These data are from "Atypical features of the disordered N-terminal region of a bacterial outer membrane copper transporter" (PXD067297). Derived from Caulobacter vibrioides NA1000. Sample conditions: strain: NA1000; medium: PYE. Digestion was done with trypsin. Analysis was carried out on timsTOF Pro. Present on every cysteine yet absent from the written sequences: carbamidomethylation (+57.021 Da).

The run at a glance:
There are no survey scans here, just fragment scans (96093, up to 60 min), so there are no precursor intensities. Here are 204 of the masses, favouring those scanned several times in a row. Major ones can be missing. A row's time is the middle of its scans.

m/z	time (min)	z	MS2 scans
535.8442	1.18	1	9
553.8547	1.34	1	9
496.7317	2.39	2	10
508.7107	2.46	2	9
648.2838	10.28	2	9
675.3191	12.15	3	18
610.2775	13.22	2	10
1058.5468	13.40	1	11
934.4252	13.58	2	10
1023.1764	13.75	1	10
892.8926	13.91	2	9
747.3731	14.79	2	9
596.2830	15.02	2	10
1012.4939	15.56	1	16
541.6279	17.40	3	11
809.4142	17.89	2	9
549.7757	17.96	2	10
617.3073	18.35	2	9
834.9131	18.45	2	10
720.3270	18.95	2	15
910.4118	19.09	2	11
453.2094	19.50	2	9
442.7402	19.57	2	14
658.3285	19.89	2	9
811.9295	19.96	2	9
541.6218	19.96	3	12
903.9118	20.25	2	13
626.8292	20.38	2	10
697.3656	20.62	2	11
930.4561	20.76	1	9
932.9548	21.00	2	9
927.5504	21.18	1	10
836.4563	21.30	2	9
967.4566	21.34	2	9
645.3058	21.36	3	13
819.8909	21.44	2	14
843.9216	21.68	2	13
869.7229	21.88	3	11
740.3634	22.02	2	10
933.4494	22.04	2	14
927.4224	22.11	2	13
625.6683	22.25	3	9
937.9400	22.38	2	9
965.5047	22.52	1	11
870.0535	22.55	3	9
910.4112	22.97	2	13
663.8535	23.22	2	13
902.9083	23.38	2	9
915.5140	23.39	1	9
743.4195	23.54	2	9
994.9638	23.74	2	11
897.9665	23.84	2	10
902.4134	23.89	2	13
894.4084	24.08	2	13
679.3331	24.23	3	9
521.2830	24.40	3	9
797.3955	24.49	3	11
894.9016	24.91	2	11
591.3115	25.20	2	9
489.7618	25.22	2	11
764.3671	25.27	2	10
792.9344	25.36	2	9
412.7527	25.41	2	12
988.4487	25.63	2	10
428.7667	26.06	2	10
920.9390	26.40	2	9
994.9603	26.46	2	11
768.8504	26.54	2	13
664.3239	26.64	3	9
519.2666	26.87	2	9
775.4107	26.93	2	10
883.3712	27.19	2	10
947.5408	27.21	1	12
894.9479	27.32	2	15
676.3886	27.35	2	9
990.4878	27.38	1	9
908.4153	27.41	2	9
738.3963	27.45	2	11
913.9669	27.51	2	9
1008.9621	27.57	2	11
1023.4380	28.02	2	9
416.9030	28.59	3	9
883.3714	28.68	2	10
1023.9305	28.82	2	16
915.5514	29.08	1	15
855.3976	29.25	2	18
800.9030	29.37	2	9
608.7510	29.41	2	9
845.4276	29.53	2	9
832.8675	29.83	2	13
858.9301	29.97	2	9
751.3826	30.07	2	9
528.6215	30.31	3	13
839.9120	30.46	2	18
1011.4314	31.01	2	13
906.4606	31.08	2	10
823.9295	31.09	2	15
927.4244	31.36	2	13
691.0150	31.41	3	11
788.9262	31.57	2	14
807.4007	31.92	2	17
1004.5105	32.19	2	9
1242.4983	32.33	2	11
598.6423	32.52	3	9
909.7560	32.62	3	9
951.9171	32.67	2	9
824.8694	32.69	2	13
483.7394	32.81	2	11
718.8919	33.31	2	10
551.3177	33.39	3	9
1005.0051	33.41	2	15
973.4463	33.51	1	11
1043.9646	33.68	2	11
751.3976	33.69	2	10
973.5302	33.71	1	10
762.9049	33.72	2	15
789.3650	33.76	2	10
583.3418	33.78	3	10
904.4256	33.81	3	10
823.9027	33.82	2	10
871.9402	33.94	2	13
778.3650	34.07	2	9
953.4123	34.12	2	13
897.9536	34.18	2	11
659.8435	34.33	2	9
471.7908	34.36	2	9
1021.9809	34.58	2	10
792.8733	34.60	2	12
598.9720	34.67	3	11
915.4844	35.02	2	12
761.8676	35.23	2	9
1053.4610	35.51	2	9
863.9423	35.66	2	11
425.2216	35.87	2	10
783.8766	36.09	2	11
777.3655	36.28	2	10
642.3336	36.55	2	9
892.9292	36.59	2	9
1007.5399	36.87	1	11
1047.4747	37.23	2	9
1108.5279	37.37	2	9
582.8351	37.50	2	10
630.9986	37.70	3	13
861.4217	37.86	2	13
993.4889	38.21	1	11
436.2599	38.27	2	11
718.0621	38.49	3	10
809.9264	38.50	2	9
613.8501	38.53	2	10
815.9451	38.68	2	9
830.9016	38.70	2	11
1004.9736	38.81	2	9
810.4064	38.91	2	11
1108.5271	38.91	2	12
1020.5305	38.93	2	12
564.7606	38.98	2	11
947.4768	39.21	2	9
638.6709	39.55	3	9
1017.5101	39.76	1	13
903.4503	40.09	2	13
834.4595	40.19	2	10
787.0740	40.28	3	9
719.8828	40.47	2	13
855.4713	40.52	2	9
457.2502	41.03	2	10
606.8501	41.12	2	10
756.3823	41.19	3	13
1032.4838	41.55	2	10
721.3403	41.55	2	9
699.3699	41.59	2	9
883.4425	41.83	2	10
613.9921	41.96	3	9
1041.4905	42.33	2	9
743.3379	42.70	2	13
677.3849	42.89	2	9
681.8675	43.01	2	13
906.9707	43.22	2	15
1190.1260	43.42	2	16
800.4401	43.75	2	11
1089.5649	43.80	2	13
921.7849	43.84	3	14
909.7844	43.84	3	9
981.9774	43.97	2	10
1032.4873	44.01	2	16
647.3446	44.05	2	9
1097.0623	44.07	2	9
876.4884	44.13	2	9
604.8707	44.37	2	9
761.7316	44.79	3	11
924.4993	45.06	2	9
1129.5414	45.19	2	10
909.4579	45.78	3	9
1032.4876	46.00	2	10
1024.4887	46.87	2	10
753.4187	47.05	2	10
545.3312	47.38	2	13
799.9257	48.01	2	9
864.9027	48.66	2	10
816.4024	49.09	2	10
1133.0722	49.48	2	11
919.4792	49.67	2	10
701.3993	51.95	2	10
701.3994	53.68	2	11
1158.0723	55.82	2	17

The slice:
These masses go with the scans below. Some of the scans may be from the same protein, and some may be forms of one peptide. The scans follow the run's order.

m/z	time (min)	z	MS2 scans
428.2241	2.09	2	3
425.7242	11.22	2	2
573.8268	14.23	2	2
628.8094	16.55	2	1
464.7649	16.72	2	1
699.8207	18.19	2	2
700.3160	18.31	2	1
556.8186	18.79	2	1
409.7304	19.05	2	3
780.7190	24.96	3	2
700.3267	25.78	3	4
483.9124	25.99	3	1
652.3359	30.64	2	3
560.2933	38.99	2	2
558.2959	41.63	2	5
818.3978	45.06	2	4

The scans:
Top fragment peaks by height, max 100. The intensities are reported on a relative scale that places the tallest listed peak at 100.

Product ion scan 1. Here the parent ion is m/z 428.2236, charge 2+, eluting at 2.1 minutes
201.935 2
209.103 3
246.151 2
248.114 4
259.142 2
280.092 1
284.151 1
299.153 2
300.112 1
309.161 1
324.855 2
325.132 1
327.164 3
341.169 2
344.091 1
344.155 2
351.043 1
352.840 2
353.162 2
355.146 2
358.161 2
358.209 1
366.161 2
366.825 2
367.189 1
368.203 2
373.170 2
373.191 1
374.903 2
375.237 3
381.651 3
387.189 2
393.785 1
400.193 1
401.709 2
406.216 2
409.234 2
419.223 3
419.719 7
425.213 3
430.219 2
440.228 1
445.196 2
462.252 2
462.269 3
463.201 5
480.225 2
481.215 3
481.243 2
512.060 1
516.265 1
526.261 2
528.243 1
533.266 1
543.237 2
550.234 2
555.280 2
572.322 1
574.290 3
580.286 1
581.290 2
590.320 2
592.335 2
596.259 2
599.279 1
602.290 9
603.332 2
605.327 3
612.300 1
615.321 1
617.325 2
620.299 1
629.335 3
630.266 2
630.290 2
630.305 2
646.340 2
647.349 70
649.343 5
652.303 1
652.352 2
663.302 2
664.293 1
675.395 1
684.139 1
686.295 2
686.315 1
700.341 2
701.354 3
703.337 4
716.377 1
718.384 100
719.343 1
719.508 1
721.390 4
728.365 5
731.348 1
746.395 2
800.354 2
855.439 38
Peak assignments: {"y3+ +VTR": 375.24, "y4+ +S": 462.27, "y5+ +Q": 590.32, "y6+ +G": 647.35, "y7+ +A": 718.38, "b2+ +HA": 209.10, "b5+ +GQS": 481.22, "b6+ +V": 580.29, "b7++ +T": 341.17, "y2-NH3+": 259.14, "y3-NH3+": 358.21, "y5-H2O+": 572.32, "y6-H2O+": 629.34, "y7-NH3+": 701.35, "b3-H2O+": 248.11, "b5-H2O+": 463.20, "precursor-H2O++": 419.22, "precursor-NH3++": 419.72, "precursor+": 855.44, "int AGQS": 344.16}
Ranked matches:
  HAGQSVTR (99%)
Source protein: Two-component response regulator (CCNA_02845, A0A0H3CD88)

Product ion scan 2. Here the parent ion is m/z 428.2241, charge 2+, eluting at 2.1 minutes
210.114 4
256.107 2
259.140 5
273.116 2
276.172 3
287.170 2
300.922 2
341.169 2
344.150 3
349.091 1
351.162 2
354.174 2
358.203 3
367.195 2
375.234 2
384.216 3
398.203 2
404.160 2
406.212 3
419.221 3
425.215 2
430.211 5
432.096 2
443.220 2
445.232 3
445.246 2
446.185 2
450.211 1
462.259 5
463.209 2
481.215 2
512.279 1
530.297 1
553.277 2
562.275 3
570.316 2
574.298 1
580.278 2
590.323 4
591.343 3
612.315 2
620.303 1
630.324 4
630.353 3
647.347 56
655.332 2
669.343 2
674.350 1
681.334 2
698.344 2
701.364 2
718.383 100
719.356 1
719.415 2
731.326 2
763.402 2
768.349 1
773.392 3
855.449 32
The same precursor as scan 1 and at about the same time. The peaks in common include scan 1's b5+, b6+, b7++, y3+, y5+, y6+ and y7+.
Peak assignments: {"y3+ +VTR": 375.23, "y5+ +QS": 590.32, "y6+ +G": 647.35, "y7+ +A": 718.38, "b5+": 481.22, "b6+ +V": 580.28, "b7+ +T": 681.33, "b7++": 341.17, "y2-NH3+": 259.14, "y3-NH3+": 358.20, "y6-NH3+": 630.32, "b5-H2O+": 463.21, "b6-H2O+": 562.28, "precursor-H2O++": 419.22, "int GQS": 273.12}
Ranked matches:
  HAGQSVTR (99%)
Source protein: Two-component response regulator (CCNA_02845, A0A0H3CD88)

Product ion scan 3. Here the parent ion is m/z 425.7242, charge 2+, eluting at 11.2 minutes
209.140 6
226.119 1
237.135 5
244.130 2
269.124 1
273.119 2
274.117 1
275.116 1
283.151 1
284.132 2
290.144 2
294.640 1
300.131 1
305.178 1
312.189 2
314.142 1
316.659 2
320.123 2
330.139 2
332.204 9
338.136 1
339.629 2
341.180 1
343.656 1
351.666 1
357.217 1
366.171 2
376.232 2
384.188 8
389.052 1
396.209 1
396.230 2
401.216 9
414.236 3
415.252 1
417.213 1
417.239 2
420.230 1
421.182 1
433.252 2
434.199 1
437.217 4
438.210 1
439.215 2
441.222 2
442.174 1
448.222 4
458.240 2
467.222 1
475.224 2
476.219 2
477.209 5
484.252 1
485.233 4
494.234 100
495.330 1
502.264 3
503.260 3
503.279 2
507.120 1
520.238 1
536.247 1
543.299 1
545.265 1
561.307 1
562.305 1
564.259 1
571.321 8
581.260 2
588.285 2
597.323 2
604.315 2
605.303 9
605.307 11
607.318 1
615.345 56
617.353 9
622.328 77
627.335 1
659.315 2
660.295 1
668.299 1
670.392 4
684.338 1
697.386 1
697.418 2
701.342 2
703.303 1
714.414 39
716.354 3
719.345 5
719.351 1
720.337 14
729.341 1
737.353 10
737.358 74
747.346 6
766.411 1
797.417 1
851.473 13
Peak assignments: {"y2+ +DR": 290.14, "y3+ +F": 437.22, "y4+ +G": 494.23, "y5+ +K": 622.33, "y6+ +D": 737.36, "b3+ +IDK": 357.22, "b4+ +G": 414.24, "b5+ +F": 561.31, "y2-NH3+": 273.12, "y4-H2O+": 476.22, "y4-NH3+": 477.21, "y5-H2O+": 604.32, "y5-NH3+": 605.30, "y6-H2O+": 719.35, "y6-NH3+": 720.34, "b4-H2O+": 396.23, "b5-H2O+": 543.30, "b6-NH3+": 659.32, "precursor-NH3++": 417.21, "int DK": 244.13, "int GFD": 320.12, "int DKGF": 448.22}
Ranked matches:
  IDKGFDR (99%)
Source protein: Two-component response regulator (CCNA_02845, A0A0H3CD88)
Apparently also in the isolation window: HVLTPER (2+), giving b2+ 237.14, y3+ 401.22, y4+ 502.26, y5+ 615.35, y6+ 714.41

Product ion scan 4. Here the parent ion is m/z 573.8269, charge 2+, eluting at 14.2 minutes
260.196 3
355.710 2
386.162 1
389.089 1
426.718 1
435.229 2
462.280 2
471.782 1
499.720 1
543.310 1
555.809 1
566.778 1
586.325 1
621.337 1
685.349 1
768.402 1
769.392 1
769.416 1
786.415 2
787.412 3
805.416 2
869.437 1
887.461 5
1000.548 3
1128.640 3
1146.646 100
Peak assignments: {"y2+ +LK": 260.20, "b8+": 786.42, "b9+ +T": 887.46, "b10+ +L": 1000.55, "b8-H2O+": 768.40, "b8-NH3+": 769.39, "b9-H2O+": 869.44, "b9-H2O++": 435.23, "precursor+": 1146.65}
Ranked matches:
  RETGAVATTLK (90%)
Source protein: Two-component response regulator (CCNA_02845, A0A0H3CD88)

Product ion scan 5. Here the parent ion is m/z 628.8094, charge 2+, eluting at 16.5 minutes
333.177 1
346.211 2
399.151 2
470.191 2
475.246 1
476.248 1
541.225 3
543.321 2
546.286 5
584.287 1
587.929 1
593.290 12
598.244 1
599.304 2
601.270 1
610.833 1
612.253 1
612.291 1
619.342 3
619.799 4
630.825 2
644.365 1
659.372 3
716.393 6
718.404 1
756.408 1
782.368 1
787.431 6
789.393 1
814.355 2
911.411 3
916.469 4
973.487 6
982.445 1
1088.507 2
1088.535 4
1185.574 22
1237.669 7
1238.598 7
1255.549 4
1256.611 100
Peak assignments: {"y3+ +AQK": 346.21, "y4+ +E": 475.25, "y5+ +A": 546.29, "y6+ +L": 659.37, "y7+ +G": 716.39, "y8+ +A": 787.43, "y9+ +E": 916.47, "y10+ +G": 973.49, "y11+ +D": 1088.54, "y12+ +P": 1185.57, "y12++": 593.29, "b5+": 470.19, "b6+ +A": 541.23, "b7+ +G": 598.24, "b9+ +LA": 782.37, "b10+ +E": 911.41, "b11+ +A": 982.45, "y12-H2O++": 584.29, "precursor-H2O++": 619.80, "precursor+": 1256.61, "int PDGE": 399.15}
Ranked matches:
  APDGEAGLAEAQK (99%)
Source protein: Two-component response regulator (CCNA_02845, A0A0H3CD88)

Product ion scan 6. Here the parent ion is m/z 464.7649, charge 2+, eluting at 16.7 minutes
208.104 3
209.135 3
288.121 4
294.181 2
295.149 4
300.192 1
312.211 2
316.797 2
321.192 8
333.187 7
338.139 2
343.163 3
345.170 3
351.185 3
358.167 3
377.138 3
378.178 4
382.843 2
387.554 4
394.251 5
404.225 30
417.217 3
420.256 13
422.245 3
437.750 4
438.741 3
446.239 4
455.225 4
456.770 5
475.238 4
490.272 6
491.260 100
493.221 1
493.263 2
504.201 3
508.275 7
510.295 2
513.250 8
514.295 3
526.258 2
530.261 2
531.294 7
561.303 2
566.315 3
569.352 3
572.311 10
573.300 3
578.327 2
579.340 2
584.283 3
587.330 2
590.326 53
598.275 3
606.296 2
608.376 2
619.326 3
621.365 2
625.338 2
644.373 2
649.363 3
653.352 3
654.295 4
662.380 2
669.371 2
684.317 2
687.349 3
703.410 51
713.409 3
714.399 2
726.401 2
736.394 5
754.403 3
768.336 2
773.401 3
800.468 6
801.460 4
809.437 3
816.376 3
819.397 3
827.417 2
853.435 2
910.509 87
Peak assignments: {"y3+ +ASR": 333.19, "y4+ +A": 404.23, "y5+ +S": 491.26, "y6+ +V": 590.33, "y7+ +L": 703.41, "y8+ +P": 800.47, "b8+": 754.40, "y6-H2O+": 572.31, "y6-NH3+": 573.30, "b3-H2O+": 321.19, "b4-H2O+": 420.26, "b5-NH3+": 508.28, "b6-H2O+": 578.33, "b7-H2O+": 649.36, "b8-H2O+": 736.39, "int LVS": 300.19}
Ranked matches:
  QPLVSAASR (99%)
Source protein: DUF3617 domain-containing protein (CCNA_00698, A0A0H3C5D3)

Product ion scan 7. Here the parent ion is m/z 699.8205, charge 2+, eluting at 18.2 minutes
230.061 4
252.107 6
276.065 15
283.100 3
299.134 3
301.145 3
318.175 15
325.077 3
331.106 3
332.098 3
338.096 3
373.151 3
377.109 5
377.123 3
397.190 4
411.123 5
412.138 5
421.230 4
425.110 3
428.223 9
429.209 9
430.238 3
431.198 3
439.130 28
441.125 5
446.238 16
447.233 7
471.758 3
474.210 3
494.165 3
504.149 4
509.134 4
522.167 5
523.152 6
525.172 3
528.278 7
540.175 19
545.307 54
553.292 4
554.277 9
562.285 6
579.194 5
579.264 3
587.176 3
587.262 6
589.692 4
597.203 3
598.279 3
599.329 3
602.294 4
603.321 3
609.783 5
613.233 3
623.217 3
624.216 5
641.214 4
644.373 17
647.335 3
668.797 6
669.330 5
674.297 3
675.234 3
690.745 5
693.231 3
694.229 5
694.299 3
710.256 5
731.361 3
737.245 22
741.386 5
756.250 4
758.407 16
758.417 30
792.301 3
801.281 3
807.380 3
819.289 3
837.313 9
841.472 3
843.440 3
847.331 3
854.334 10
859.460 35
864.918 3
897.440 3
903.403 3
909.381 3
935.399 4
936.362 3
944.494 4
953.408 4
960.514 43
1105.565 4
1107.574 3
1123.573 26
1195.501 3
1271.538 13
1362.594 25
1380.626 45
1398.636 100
Peak assignments: {"y3+ +NGK": 318.18, "y4+ +Q": 446.24, "y5+ +V": 545.31, "y6+ +V": 644.37, "y7+ +N": 758.42, "y8+ +T": 859.46, "y8++": 430.24, "y9+ +T": 960.51, "y10+ +Y": 1123.57, "y10++": 562.29, "b2+ +CD": 276.07, "b3+ +Y": 439.13, "b4+ +T": 540.18, "b5+ +T": 641.21, "b7+ +NV": 854.33, "b8+ +V": 953.41, "b10+ +QN": 1195.50, "y4-H2O+": 428.22, "y4-NH3+": 429.21, "y5-NH3+": 528.28, "y7-NH3+": 741.39, "y8-H2O++": 421.23, "y9-H2O++": 471.76, "y10-H2O+": 1105.57, "y10-H2O++": 553.29, "b4-H2O+": 522.17, "b5-H2O+": 623.22, "b6-H2O+": 737.25, "b7-NH3+": 837.31, "b8-H2O+": 935.40, "b8-NH3+": 936.36, "a5+": 613.23, "precursor+": 1398.64}
Ranked matches:
  CDYTTNVVQNGK (99%)
Source protein: DUF3617 domain-containing protein (CCNA_00698, A0A0H3C5D3)

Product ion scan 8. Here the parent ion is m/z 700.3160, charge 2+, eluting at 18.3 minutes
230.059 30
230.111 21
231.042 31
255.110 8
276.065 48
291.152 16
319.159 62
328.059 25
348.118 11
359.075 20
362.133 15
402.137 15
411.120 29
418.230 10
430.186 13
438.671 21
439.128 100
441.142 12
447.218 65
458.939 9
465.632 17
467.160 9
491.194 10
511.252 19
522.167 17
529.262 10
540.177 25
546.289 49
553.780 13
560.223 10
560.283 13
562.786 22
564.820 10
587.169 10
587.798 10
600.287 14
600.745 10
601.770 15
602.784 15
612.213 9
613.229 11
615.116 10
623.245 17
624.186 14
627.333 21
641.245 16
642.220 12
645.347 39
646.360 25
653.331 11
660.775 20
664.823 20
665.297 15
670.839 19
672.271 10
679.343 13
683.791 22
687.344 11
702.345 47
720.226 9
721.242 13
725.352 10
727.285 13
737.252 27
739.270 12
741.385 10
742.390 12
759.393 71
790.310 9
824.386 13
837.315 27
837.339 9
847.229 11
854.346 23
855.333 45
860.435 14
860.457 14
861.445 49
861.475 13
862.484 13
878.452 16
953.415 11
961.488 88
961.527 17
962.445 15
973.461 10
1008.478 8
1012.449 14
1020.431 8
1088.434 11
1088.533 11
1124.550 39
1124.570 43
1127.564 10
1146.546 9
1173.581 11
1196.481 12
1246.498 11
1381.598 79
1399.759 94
Relative to scan 7, this peptide measures about 0.99 Da heavier. Shared peaks include that scan's b2+, b3+, b4+, b7+ and b8+. Shifted by that mass: that scan's b10+ to 1196.48, y3+ to 319.16, y4+ to 447.22, y5+ to 546.29, y7+ to 759.39.
Peak assignments: {"y3+ +N[+0.9840]GK": 319.16, "y4+ +Q": 447.22, "y5+ +V": 546.29, "y6+ +V": 645.35, "y7+ +N": 759.39, "y8+ +T": 860.46, "y9+ +T": 961.49, "y10+ +Y": 1124.55, "y10++": 562.79, "b2+ +CD": 276.07, "b3+ +Y": 439.13, "b4+ +T": 540.18, "b7+ +TNV": 854.35, "b8+ +V": 953.42, "b10+ +QN[+0.9840]": 1196.48, "y4-NH3+": 430.19, "y5-NH3+": 529.26, "y10-H2O++": 553.78, "b4-H2O+": 522.17, "b6-H2O+": 737.25, "b7-NH3+": 837.32}
Ranked matches:
  CDYTTNVVQN[+0.9840]GK (95%)
Source protein: DUF3617 domain-containing protein (CCNA_00698, A0A0H3C5D3)

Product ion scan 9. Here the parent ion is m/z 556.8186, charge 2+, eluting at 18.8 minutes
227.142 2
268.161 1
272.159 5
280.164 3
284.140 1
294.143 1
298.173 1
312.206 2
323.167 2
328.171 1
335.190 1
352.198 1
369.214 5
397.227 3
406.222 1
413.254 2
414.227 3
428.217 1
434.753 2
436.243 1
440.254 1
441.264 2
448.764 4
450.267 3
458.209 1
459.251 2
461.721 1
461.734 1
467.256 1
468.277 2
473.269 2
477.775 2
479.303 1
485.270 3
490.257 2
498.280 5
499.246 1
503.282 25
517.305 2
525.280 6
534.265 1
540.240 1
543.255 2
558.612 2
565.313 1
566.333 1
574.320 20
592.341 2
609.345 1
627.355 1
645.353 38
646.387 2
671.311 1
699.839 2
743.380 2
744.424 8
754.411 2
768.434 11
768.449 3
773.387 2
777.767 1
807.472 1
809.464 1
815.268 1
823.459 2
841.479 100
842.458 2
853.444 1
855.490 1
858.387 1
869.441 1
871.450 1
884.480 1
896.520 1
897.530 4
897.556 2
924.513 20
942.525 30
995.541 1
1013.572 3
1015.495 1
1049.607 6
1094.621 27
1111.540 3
Peak assignments: {"y3+ +TSK": 335.19, "y4+ +A": 406.22, "y5+ +P": 503.28, "y6+ +A": 574.32, "y7+ +A": 645.35, "y8+ +V": 744.42, "y9+ +P": 841.48, "y10+ +T": 942.53, "y11+ +A": 1013.57, "b3+ +VAT": 272.16, "b4+ +P": 369.21, "b5+ +V": 468.28, "y5-H2O+": 485.27, "y7-H2O+": 627.36, "y9-H2O+": 823.46, "y10-H2O+": 924.51, "y11-H2O+": 995.54, "y11-H2O++": 498.28, "b5-H2O+": 450.27, "b7-H2O+": 592.34, "int TPV-H2O": 280.16, "int TPV": 298.17}
Ranked matches:
  VATPVAAPATSK (99%)
Source protein: DUF3617 domain-containing protein (CCNA_00698, A0A0H3C5D3)

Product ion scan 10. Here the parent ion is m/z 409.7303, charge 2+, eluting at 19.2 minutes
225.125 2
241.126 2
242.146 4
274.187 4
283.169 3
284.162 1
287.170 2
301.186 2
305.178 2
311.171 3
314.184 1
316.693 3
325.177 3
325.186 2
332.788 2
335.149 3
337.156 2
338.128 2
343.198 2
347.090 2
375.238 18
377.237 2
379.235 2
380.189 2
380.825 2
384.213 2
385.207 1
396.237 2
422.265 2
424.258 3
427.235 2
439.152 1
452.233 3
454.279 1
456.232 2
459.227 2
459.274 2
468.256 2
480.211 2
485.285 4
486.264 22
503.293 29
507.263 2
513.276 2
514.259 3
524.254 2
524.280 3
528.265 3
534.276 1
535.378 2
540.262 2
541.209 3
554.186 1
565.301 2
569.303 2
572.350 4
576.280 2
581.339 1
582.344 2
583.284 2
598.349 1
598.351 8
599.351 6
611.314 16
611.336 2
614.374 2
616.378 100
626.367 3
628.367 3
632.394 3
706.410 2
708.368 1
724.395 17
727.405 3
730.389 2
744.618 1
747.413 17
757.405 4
Peak assignments: {"y2+ +VR": 274.19, "y3+ +T": 375.24, "y4+ +Q": 503.29, "y5+ +L": 616.38, "y6+ +M": 747.41, "y4-H2O+": 485.29, "y4-NH3+": 486.26, "y5-NH3+": 599.35, "y6-NH3+": 730.39, "int LQT-H2O": 325.19, "int LQT": 343.20}
Ranked matches:
  AMLQTVR (99%)
Source protein: Two-component response regulator (CCNA_02845, A0A0H3CD88)

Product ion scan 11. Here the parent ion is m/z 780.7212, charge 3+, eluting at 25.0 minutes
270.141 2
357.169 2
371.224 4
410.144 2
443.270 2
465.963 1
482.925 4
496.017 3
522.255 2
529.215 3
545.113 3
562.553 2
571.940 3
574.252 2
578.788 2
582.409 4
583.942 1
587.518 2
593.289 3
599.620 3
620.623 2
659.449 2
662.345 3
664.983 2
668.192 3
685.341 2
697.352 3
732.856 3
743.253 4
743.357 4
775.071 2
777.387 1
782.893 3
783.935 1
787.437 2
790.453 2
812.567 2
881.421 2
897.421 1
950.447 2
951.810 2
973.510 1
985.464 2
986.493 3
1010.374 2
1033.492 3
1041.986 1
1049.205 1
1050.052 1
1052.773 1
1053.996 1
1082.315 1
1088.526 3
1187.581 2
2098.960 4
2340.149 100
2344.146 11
Relative to scan 5, this peptide measures about 1083.54 Da heavier. Recurring here: scan 5's y8+, y11+ and y12++.
Peak assignments: {"y8+": 787.44, "y10+ +GE": 973.51, "y11+ +D": 1088.53, "y12++ +P": 593.29, "y14++ +HA": 697.35, "y15++ +A": 732.86, "y20++": 985.46, "y21+ +E": 2098.96, "b3+ +LKE": 371.22, "b6+ +AGY": 662.35, "b7+ +D": 777.39, "b21++": 1033.49, "precursor+": 2340.15}
Ranked matches:
  LKEAGYDVAHAPDGEAGLAEAQK (90%)
Source protein: Two-component response regulator (CCNA_02845, A0A0H3CD88)

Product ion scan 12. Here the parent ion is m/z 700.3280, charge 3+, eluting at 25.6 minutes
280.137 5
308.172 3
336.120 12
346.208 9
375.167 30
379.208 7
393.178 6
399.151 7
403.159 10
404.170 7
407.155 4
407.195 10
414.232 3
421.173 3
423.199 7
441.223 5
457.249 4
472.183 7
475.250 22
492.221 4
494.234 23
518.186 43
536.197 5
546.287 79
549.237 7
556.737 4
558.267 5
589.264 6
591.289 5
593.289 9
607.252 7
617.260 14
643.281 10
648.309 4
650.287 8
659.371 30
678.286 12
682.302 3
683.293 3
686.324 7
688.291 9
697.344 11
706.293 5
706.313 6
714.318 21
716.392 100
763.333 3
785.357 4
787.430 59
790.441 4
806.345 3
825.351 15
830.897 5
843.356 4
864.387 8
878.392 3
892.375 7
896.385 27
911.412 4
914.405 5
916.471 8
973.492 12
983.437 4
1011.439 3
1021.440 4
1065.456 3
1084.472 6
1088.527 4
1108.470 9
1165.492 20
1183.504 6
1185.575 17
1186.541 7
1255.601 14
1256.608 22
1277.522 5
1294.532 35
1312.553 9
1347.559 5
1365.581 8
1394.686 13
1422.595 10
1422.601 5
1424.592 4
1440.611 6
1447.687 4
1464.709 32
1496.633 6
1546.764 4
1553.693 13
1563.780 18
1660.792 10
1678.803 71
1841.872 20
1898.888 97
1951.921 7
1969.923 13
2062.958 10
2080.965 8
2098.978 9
Compared with scan 11, the neutral mass is about 241.18 Da lighter. Shared peaks include that scan's y8+, y10+, y11+, y12++ and y14++. Moved by the same mass: scan 11's b6+ to 421.17 (b4+ here), b7+ to 536.20 (b5+ here).
Peak assignments: {"y3+ +AQK": 346.21, "y4+ +E": 475.25, "y5+ +A": 546.29, "y6+ +L": 659.37, "y7+ +G": 716.39, "y8+ +A": 787.43, "y9+ +E": 916.47, "y10+ +G": 973.49, "y11+ +D": 1088.53, "y12+ +P": 1185.58, "y12++": 593.29, "y13+ +A": 1256.61, "y14++ +H": 697.34, "y15+ +A": 1464.71, "y16+ +V": 1563.78, "y17+ +D": 1678.80, "y18+ +Y": 1841.87, "y19+ +G": 1898.89, "y20+ +A": 1969.92, "b4+": 421.17, "b5+ +D": 536.20, "b7+ +VA": 706.31, "b8+ +H": 843.36, "b9+ +A": 914.41, "b10+ +P": 1011.44, "b12+ +DG": 1183.50, "b13+ +E": 1312.55, "b15+ +AG": 1440.61, "b16+ +L": 1553.69, "y4-H2O+": 457.25, "y15-NH3+": 1447.69, "y16-NH3+": 1546.76, "y17-H2O+": 1660.79, "y17-H2O++": 830.90, "y20-H2O+": 1951.92, "b4-H2O+": 403.16, "b5-H2O+": 518.19, "b6-H2O+": 617.26, "b7-H2O+": 688.29, "b8-H2O+": 825.35, "b9-H2O+": 896.39, "b11-H2O+": 1108.47, "b12-H2O+": 1165.49, "b13-H2O+": 1294.53, "b14-H2O+": 1365.58, "b14-H2O++": 683.29, "b15-H2O+": 1422.60, "a4+": 393.18, "precursor+": 2098.98, "int VAH": 308.17, "int GYD": 336.12, "int VAHA": 379.21, "int PDGE": 399.15, "int AGYD": 407.16, "int DVAH": 423.20}
Ranked matches:
  EAGYDVAHAPDGEAGLAEAQK (99%)
Source protein: Two-component response regulator (CCNA_02845, A0A0H3CD88)

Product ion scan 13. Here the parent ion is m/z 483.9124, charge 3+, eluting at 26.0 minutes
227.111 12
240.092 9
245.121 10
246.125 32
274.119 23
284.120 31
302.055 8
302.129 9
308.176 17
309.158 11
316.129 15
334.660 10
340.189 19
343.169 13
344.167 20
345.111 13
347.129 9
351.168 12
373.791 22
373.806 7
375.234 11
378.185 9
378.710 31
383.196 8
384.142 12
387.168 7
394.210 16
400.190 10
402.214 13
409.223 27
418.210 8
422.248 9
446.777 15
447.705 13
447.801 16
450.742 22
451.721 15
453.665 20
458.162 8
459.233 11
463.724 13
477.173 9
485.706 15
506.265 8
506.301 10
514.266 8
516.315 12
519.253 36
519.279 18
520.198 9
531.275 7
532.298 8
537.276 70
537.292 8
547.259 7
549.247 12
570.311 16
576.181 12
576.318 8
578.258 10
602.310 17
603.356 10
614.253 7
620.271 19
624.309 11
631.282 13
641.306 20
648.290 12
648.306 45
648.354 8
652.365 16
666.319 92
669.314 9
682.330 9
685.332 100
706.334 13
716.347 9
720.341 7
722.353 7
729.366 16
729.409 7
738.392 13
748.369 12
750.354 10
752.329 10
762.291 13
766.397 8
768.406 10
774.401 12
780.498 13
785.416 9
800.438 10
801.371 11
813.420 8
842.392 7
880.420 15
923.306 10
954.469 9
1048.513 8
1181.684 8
Peak assignments: {"y3+ +FSR": 409.22, "y4+ +Q": 537.28, "y5+ +E": 666.32, "y6++ +V": 383.20, "y7+ +D": 880.42, "y9+ +PA": 1048.51, "b2+ +CL": 274.12, "b3+ +K": 402.21, "b5+ +PA": 570.31, "b6+ +D": 685.33, "b6++": 343.17, "y2-NH3+": 245.12, "y5-H2O+": 648.31, "y6-NH3+": 748.37, "b6-NH3++": 334.66, "b7-H2O+": 766.40, "a2+": 246.13}
Ranked matches:
  CLKPADVEQFSR (99%)
Source protein: DUF3617 domain-containing protein (CCNA_00698, A0A0H3C5D3)

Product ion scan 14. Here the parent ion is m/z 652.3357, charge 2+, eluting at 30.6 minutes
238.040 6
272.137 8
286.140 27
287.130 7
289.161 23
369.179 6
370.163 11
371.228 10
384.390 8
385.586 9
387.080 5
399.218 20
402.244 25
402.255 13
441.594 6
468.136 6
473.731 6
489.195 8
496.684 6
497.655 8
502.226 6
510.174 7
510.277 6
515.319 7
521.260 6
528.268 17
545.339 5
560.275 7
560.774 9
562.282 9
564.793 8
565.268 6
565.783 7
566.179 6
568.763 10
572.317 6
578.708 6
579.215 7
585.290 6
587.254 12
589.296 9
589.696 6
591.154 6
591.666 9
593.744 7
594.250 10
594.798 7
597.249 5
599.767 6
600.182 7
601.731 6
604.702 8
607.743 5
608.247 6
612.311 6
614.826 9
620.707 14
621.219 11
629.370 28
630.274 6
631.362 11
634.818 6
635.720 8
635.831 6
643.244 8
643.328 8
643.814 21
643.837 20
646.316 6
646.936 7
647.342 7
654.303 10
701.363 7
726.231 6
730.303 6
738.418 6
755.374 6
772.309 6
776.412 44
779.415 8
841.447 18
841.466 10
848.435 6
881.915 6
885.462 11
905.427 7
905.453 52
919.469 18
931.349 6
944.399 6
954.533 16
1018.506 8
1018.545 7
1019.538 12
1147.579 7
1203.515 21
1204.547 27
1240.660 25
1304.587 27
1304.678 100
Peak assignments: {"y2+ +NR": 289.16, "y3+ +I": 402.24, "y5+ +NL": 629.37, "y6+ +M[+15.9949]": 776.41, "y7+ +E": 905.45, "y8+ +L": 1018.55, "y9+ +E": 1147.58, "b3+ +VGE": 286.14, "b4+ +L": 399.22, "b5+ +E": 528.27, "y2-NH3+": 272.14, "y7-CH4SO+": 841.45, "y8-CH4SO+": 954.53, "y9-NH3++": 565.78, "b7-NH3+": 772.31, "a4+": 371.23, "precursor-H2O++": 643.33, "precursor-NH3++": 643.81}
Ranked matches:
  VGELEM[+15.9949]NLINR (99%)
Source protein: Two-component response regulator (CCNA_02845, A0A0H3CD88)

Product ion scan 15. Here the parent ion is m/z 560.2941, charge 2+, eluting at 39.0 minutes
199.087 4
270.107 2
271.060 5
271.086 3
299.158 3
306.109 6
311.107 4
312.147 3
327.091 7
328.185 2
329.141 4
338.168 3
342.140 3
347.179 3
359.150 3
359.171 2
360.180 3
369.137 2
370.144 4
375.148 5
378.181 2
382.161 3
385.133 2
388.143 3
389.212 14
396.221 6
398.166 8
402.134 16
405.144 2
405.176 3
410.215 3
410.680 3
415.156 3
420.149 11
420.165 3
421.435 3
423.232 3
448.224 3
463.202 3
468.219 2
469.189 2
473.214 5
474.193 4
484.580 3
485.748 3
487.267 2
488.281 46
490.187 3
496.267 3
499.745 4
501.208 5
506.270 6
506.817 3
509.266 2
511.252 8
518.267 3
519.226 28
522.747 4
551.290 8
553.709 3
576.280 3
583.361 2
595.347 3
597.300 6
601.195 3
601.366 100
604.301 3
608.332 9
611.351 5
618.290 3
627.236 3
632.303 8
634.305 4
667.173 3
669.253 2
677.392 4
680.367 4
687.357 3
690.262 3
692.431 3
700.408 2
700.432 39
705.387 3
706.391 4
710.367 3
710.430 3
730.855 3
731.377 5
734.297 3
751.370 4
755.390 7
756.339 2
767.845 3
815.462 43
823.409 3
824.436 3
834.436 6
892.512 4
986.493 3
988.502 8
Peak assignments: {"y3+ +VDR": 389.21, "y4+ +V": 488.28, "y5+ +L": 601.37, "y6+ +V": 700.43, "y7+ +D": 815.46, "b4+": 420.15, "b5+ +V": 519.23, "b6+ +L": 632.30, "b7+ +V": 731.38, "y5-H2O+": 583.36, "y8-NH3+": 988.50, "b4-H2O+": 402.13, "b5-H2O+": 501.21, "precursor-H2O++": 551.29, "int W[+3.9949]D": 306.11, "int DVL": 328.19, "int W[+3.9949]DV": 405.18}
Ranked matches:
  GGW[+3.9949]DVLVVDR (90%)
Source protein: Two-component response regulator (CCNA_02845, A0A0H3CD88)

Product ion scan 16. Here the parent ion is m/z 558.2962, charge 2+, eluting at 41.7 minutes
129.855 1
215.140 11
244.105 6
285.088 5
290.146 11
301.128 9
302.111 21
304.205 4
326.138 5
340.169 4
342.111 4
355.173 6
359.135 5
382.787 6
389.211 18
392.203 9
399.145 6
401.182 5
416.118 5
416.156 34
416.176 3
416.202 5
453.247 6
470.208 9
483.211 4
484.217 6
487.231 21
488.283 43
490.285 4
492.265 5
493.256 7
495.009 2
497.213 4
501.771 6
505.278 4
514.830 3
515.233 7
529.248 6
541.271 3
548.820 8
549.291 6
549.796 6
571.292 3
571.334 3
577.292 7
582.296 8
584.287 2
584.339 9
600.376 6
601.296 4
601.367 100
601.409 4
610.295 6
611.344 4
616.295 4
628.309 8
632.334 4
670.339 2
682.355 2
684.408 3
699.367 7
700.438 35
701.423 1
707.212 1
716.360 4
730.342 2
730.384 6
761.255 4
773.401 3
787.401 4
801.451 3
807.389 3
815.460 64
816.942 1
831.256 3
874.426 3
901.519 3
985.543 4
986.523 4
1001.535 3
Against scan 15, the neutral mass is about 4.00 Da lighter. Recurring here: that scan's y3+, y4+, y5+, y6+ and y7+. Moved by the same mass: scan 15's b4+ to 416.16, b5+ to 515.23, b6+ to 628.31.
Peak assignments: {"y2+ +DR": 290.15, "y3+ +V": 389.21, "y4+ +V": 488.28, "y5+ +L": 601.37, "y6+ +V": 700.44, "y7+ +D": 815.46, "y8+ +W": 1001.54, "b3+ +GGW": 301.13, "b4+ +D": 416.16, "b5+ +V": 515.23, "b6+ +L": 628.31, "y5-NH3+": 584.34, "y8-H2O++": 492.27, "b5-H2O+": 497.21, "b6-H2O+": 610.30, "a5+": 487.23, "precursor-H2O++": 549.29, "int WD": 302.11, "int GWD": 359.14, "int WDV": 401.18, "precursor-H2O++ 13C": 549.80}
Ranked matches:
  GGWDVLVVDR (99%)
Source protein: Two-component response regulator (CCNA_02845, A0A0H3CD88)

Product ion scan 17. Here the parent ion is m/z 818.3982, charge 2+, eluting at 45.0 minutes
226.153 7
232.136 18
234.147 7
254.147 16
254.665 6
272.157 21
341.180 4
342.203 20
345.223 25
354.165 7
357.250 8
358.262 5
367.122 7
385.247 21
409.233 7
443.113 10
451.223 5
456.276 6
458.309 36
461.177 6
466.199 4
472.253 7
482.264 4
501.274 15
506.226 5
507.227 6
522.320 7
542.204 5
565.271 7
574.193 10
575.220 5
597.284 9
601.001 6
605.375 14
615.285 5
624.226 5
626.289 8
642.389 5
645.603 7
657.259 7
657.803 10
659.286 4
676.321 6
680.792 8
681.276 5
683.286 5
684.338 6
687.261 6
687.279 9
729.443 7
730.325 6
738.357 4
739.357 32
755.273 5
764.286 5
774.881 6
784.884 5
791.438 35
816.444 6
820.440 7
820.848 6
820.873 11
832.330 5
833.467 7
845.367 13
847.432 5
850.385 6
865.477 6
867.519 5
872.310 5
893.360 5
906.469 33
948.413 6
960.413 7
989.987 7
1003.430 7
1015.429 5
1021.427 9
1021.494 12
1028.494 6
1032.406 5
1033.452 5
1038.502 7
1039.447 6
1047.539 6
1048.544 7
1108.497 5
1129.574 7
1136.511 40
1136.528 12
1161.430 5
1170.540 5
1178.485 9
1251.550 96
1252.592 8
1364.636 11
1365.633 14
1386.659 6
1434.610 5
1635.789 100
Peak assignments: {"y2+ +GR": 232.14, "y3+ +I": 345.22, "y4+ +L": 458.31, "y5+ +F": 605.38, "y7+ +GE": 791.44, "y8+ +D": 906.47, "y9+ +D": 1021.49, "y10+ +D": 1136.53, "y11+ +D": 1251.55, "y11++": 626.29, "y12+ +I": 1364.64, "y13++ +L": 739.36, "b3+ +ASL": 272.16, "b4+ +I": 385.25, "b7+ +DDD": 730.33, "b8+ +D": 845.37, "b11+ +GEF": 1178.49, "b3-H2O+": 254.15, "b5-H2O+": 482.26, "b6-H2O+": 597.28, "b13-H2O+": 1386.66, "a4+": 357.25, "precursor+": 1635.79, "int LID": 342.20, "y12+ 13C": 1365.63}
Ranked matches:
  ASLIDDDDGEFLIGR (99%)
Source protein: UPF0301 protein CCNA_03506 (CCNA_03506, B8H5C6)

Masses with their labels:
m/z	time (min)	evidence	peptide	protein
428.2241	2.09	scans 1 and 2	HAGQSVTR	Two-component response regulator (A0A0H3CD88)
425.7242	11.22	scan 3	IDKGFDR	Two-component response regulator (A0A0H3CD88)
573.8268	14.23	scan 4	RETGAVATTLK	Two-component response regulator (A0A0H3CD88)
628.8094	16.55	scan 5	APDGEAGLAEAQK	Two-component response regulator (A0A0H3CD88)
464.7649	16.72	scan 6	QPLVSAASR	DUF3617 domain-containing protein (A0A0H3C5D3)
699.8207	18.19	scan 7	CDYTTNVVQNGK	DUF3617 domain-containing protein (A0A0H3C5D3)
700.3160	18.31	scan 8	CDYTTNVVQN[+0.9840]GK	DUF3617 domain-containing protein (A0A0H3C5D3)
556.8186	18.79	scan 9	VATPVAAPATSK	DUF3617 domain-containing protein (A0A0H3C5D3)
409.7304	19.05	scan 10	AMLQTVR	Two-component response regulator (A0A0H3CD88)
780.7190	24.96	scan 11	LKEAGYDVAHAPDGEAGLAEAQK	Two-component response regulator (A0A0H3CD88)
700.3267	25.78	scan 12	EAGYDVAHAPDGEAGLAEAQK	Two-component response regulator (A0A0H3CD88)
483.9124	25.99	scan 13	CLKPADVEQFSR	DUF3617 domain-containing protein (A0A0H3C5D3)
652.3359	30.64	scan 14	VGELEM[+15.9949]NLINR	Two-component response regulator (A0A0H3CD88)
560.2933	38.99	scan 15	GGW[+3.9949]DVLVVDR	Two-component response regulator (A0A0H3CD88)
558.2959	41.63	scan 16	GGWDVLVVDR	Two-component response regulator (A0A0H3CD88)
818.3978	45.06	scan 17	ASLIDDDDGEFLIGR	CCNA_03506

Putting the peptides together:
- Scans 1, 2, 3, 4, 5, 10, 11, 12, 14, 15 and 16: 9 peptides of Two-component response regulator (CCNA_02845, A0A0H3CD88). These scans cover residues 20-52, 119-140, 165-172 and 202-215 of its 223 residues.
- Scans 6, 7, 8, 9 and 13: 4 peptides of DUF3617 domain-containing protein (CCNA_00698, A0A0H3C5D3). These scans cover residues 26-46, 71-82 and 91-102 of its 165 residues.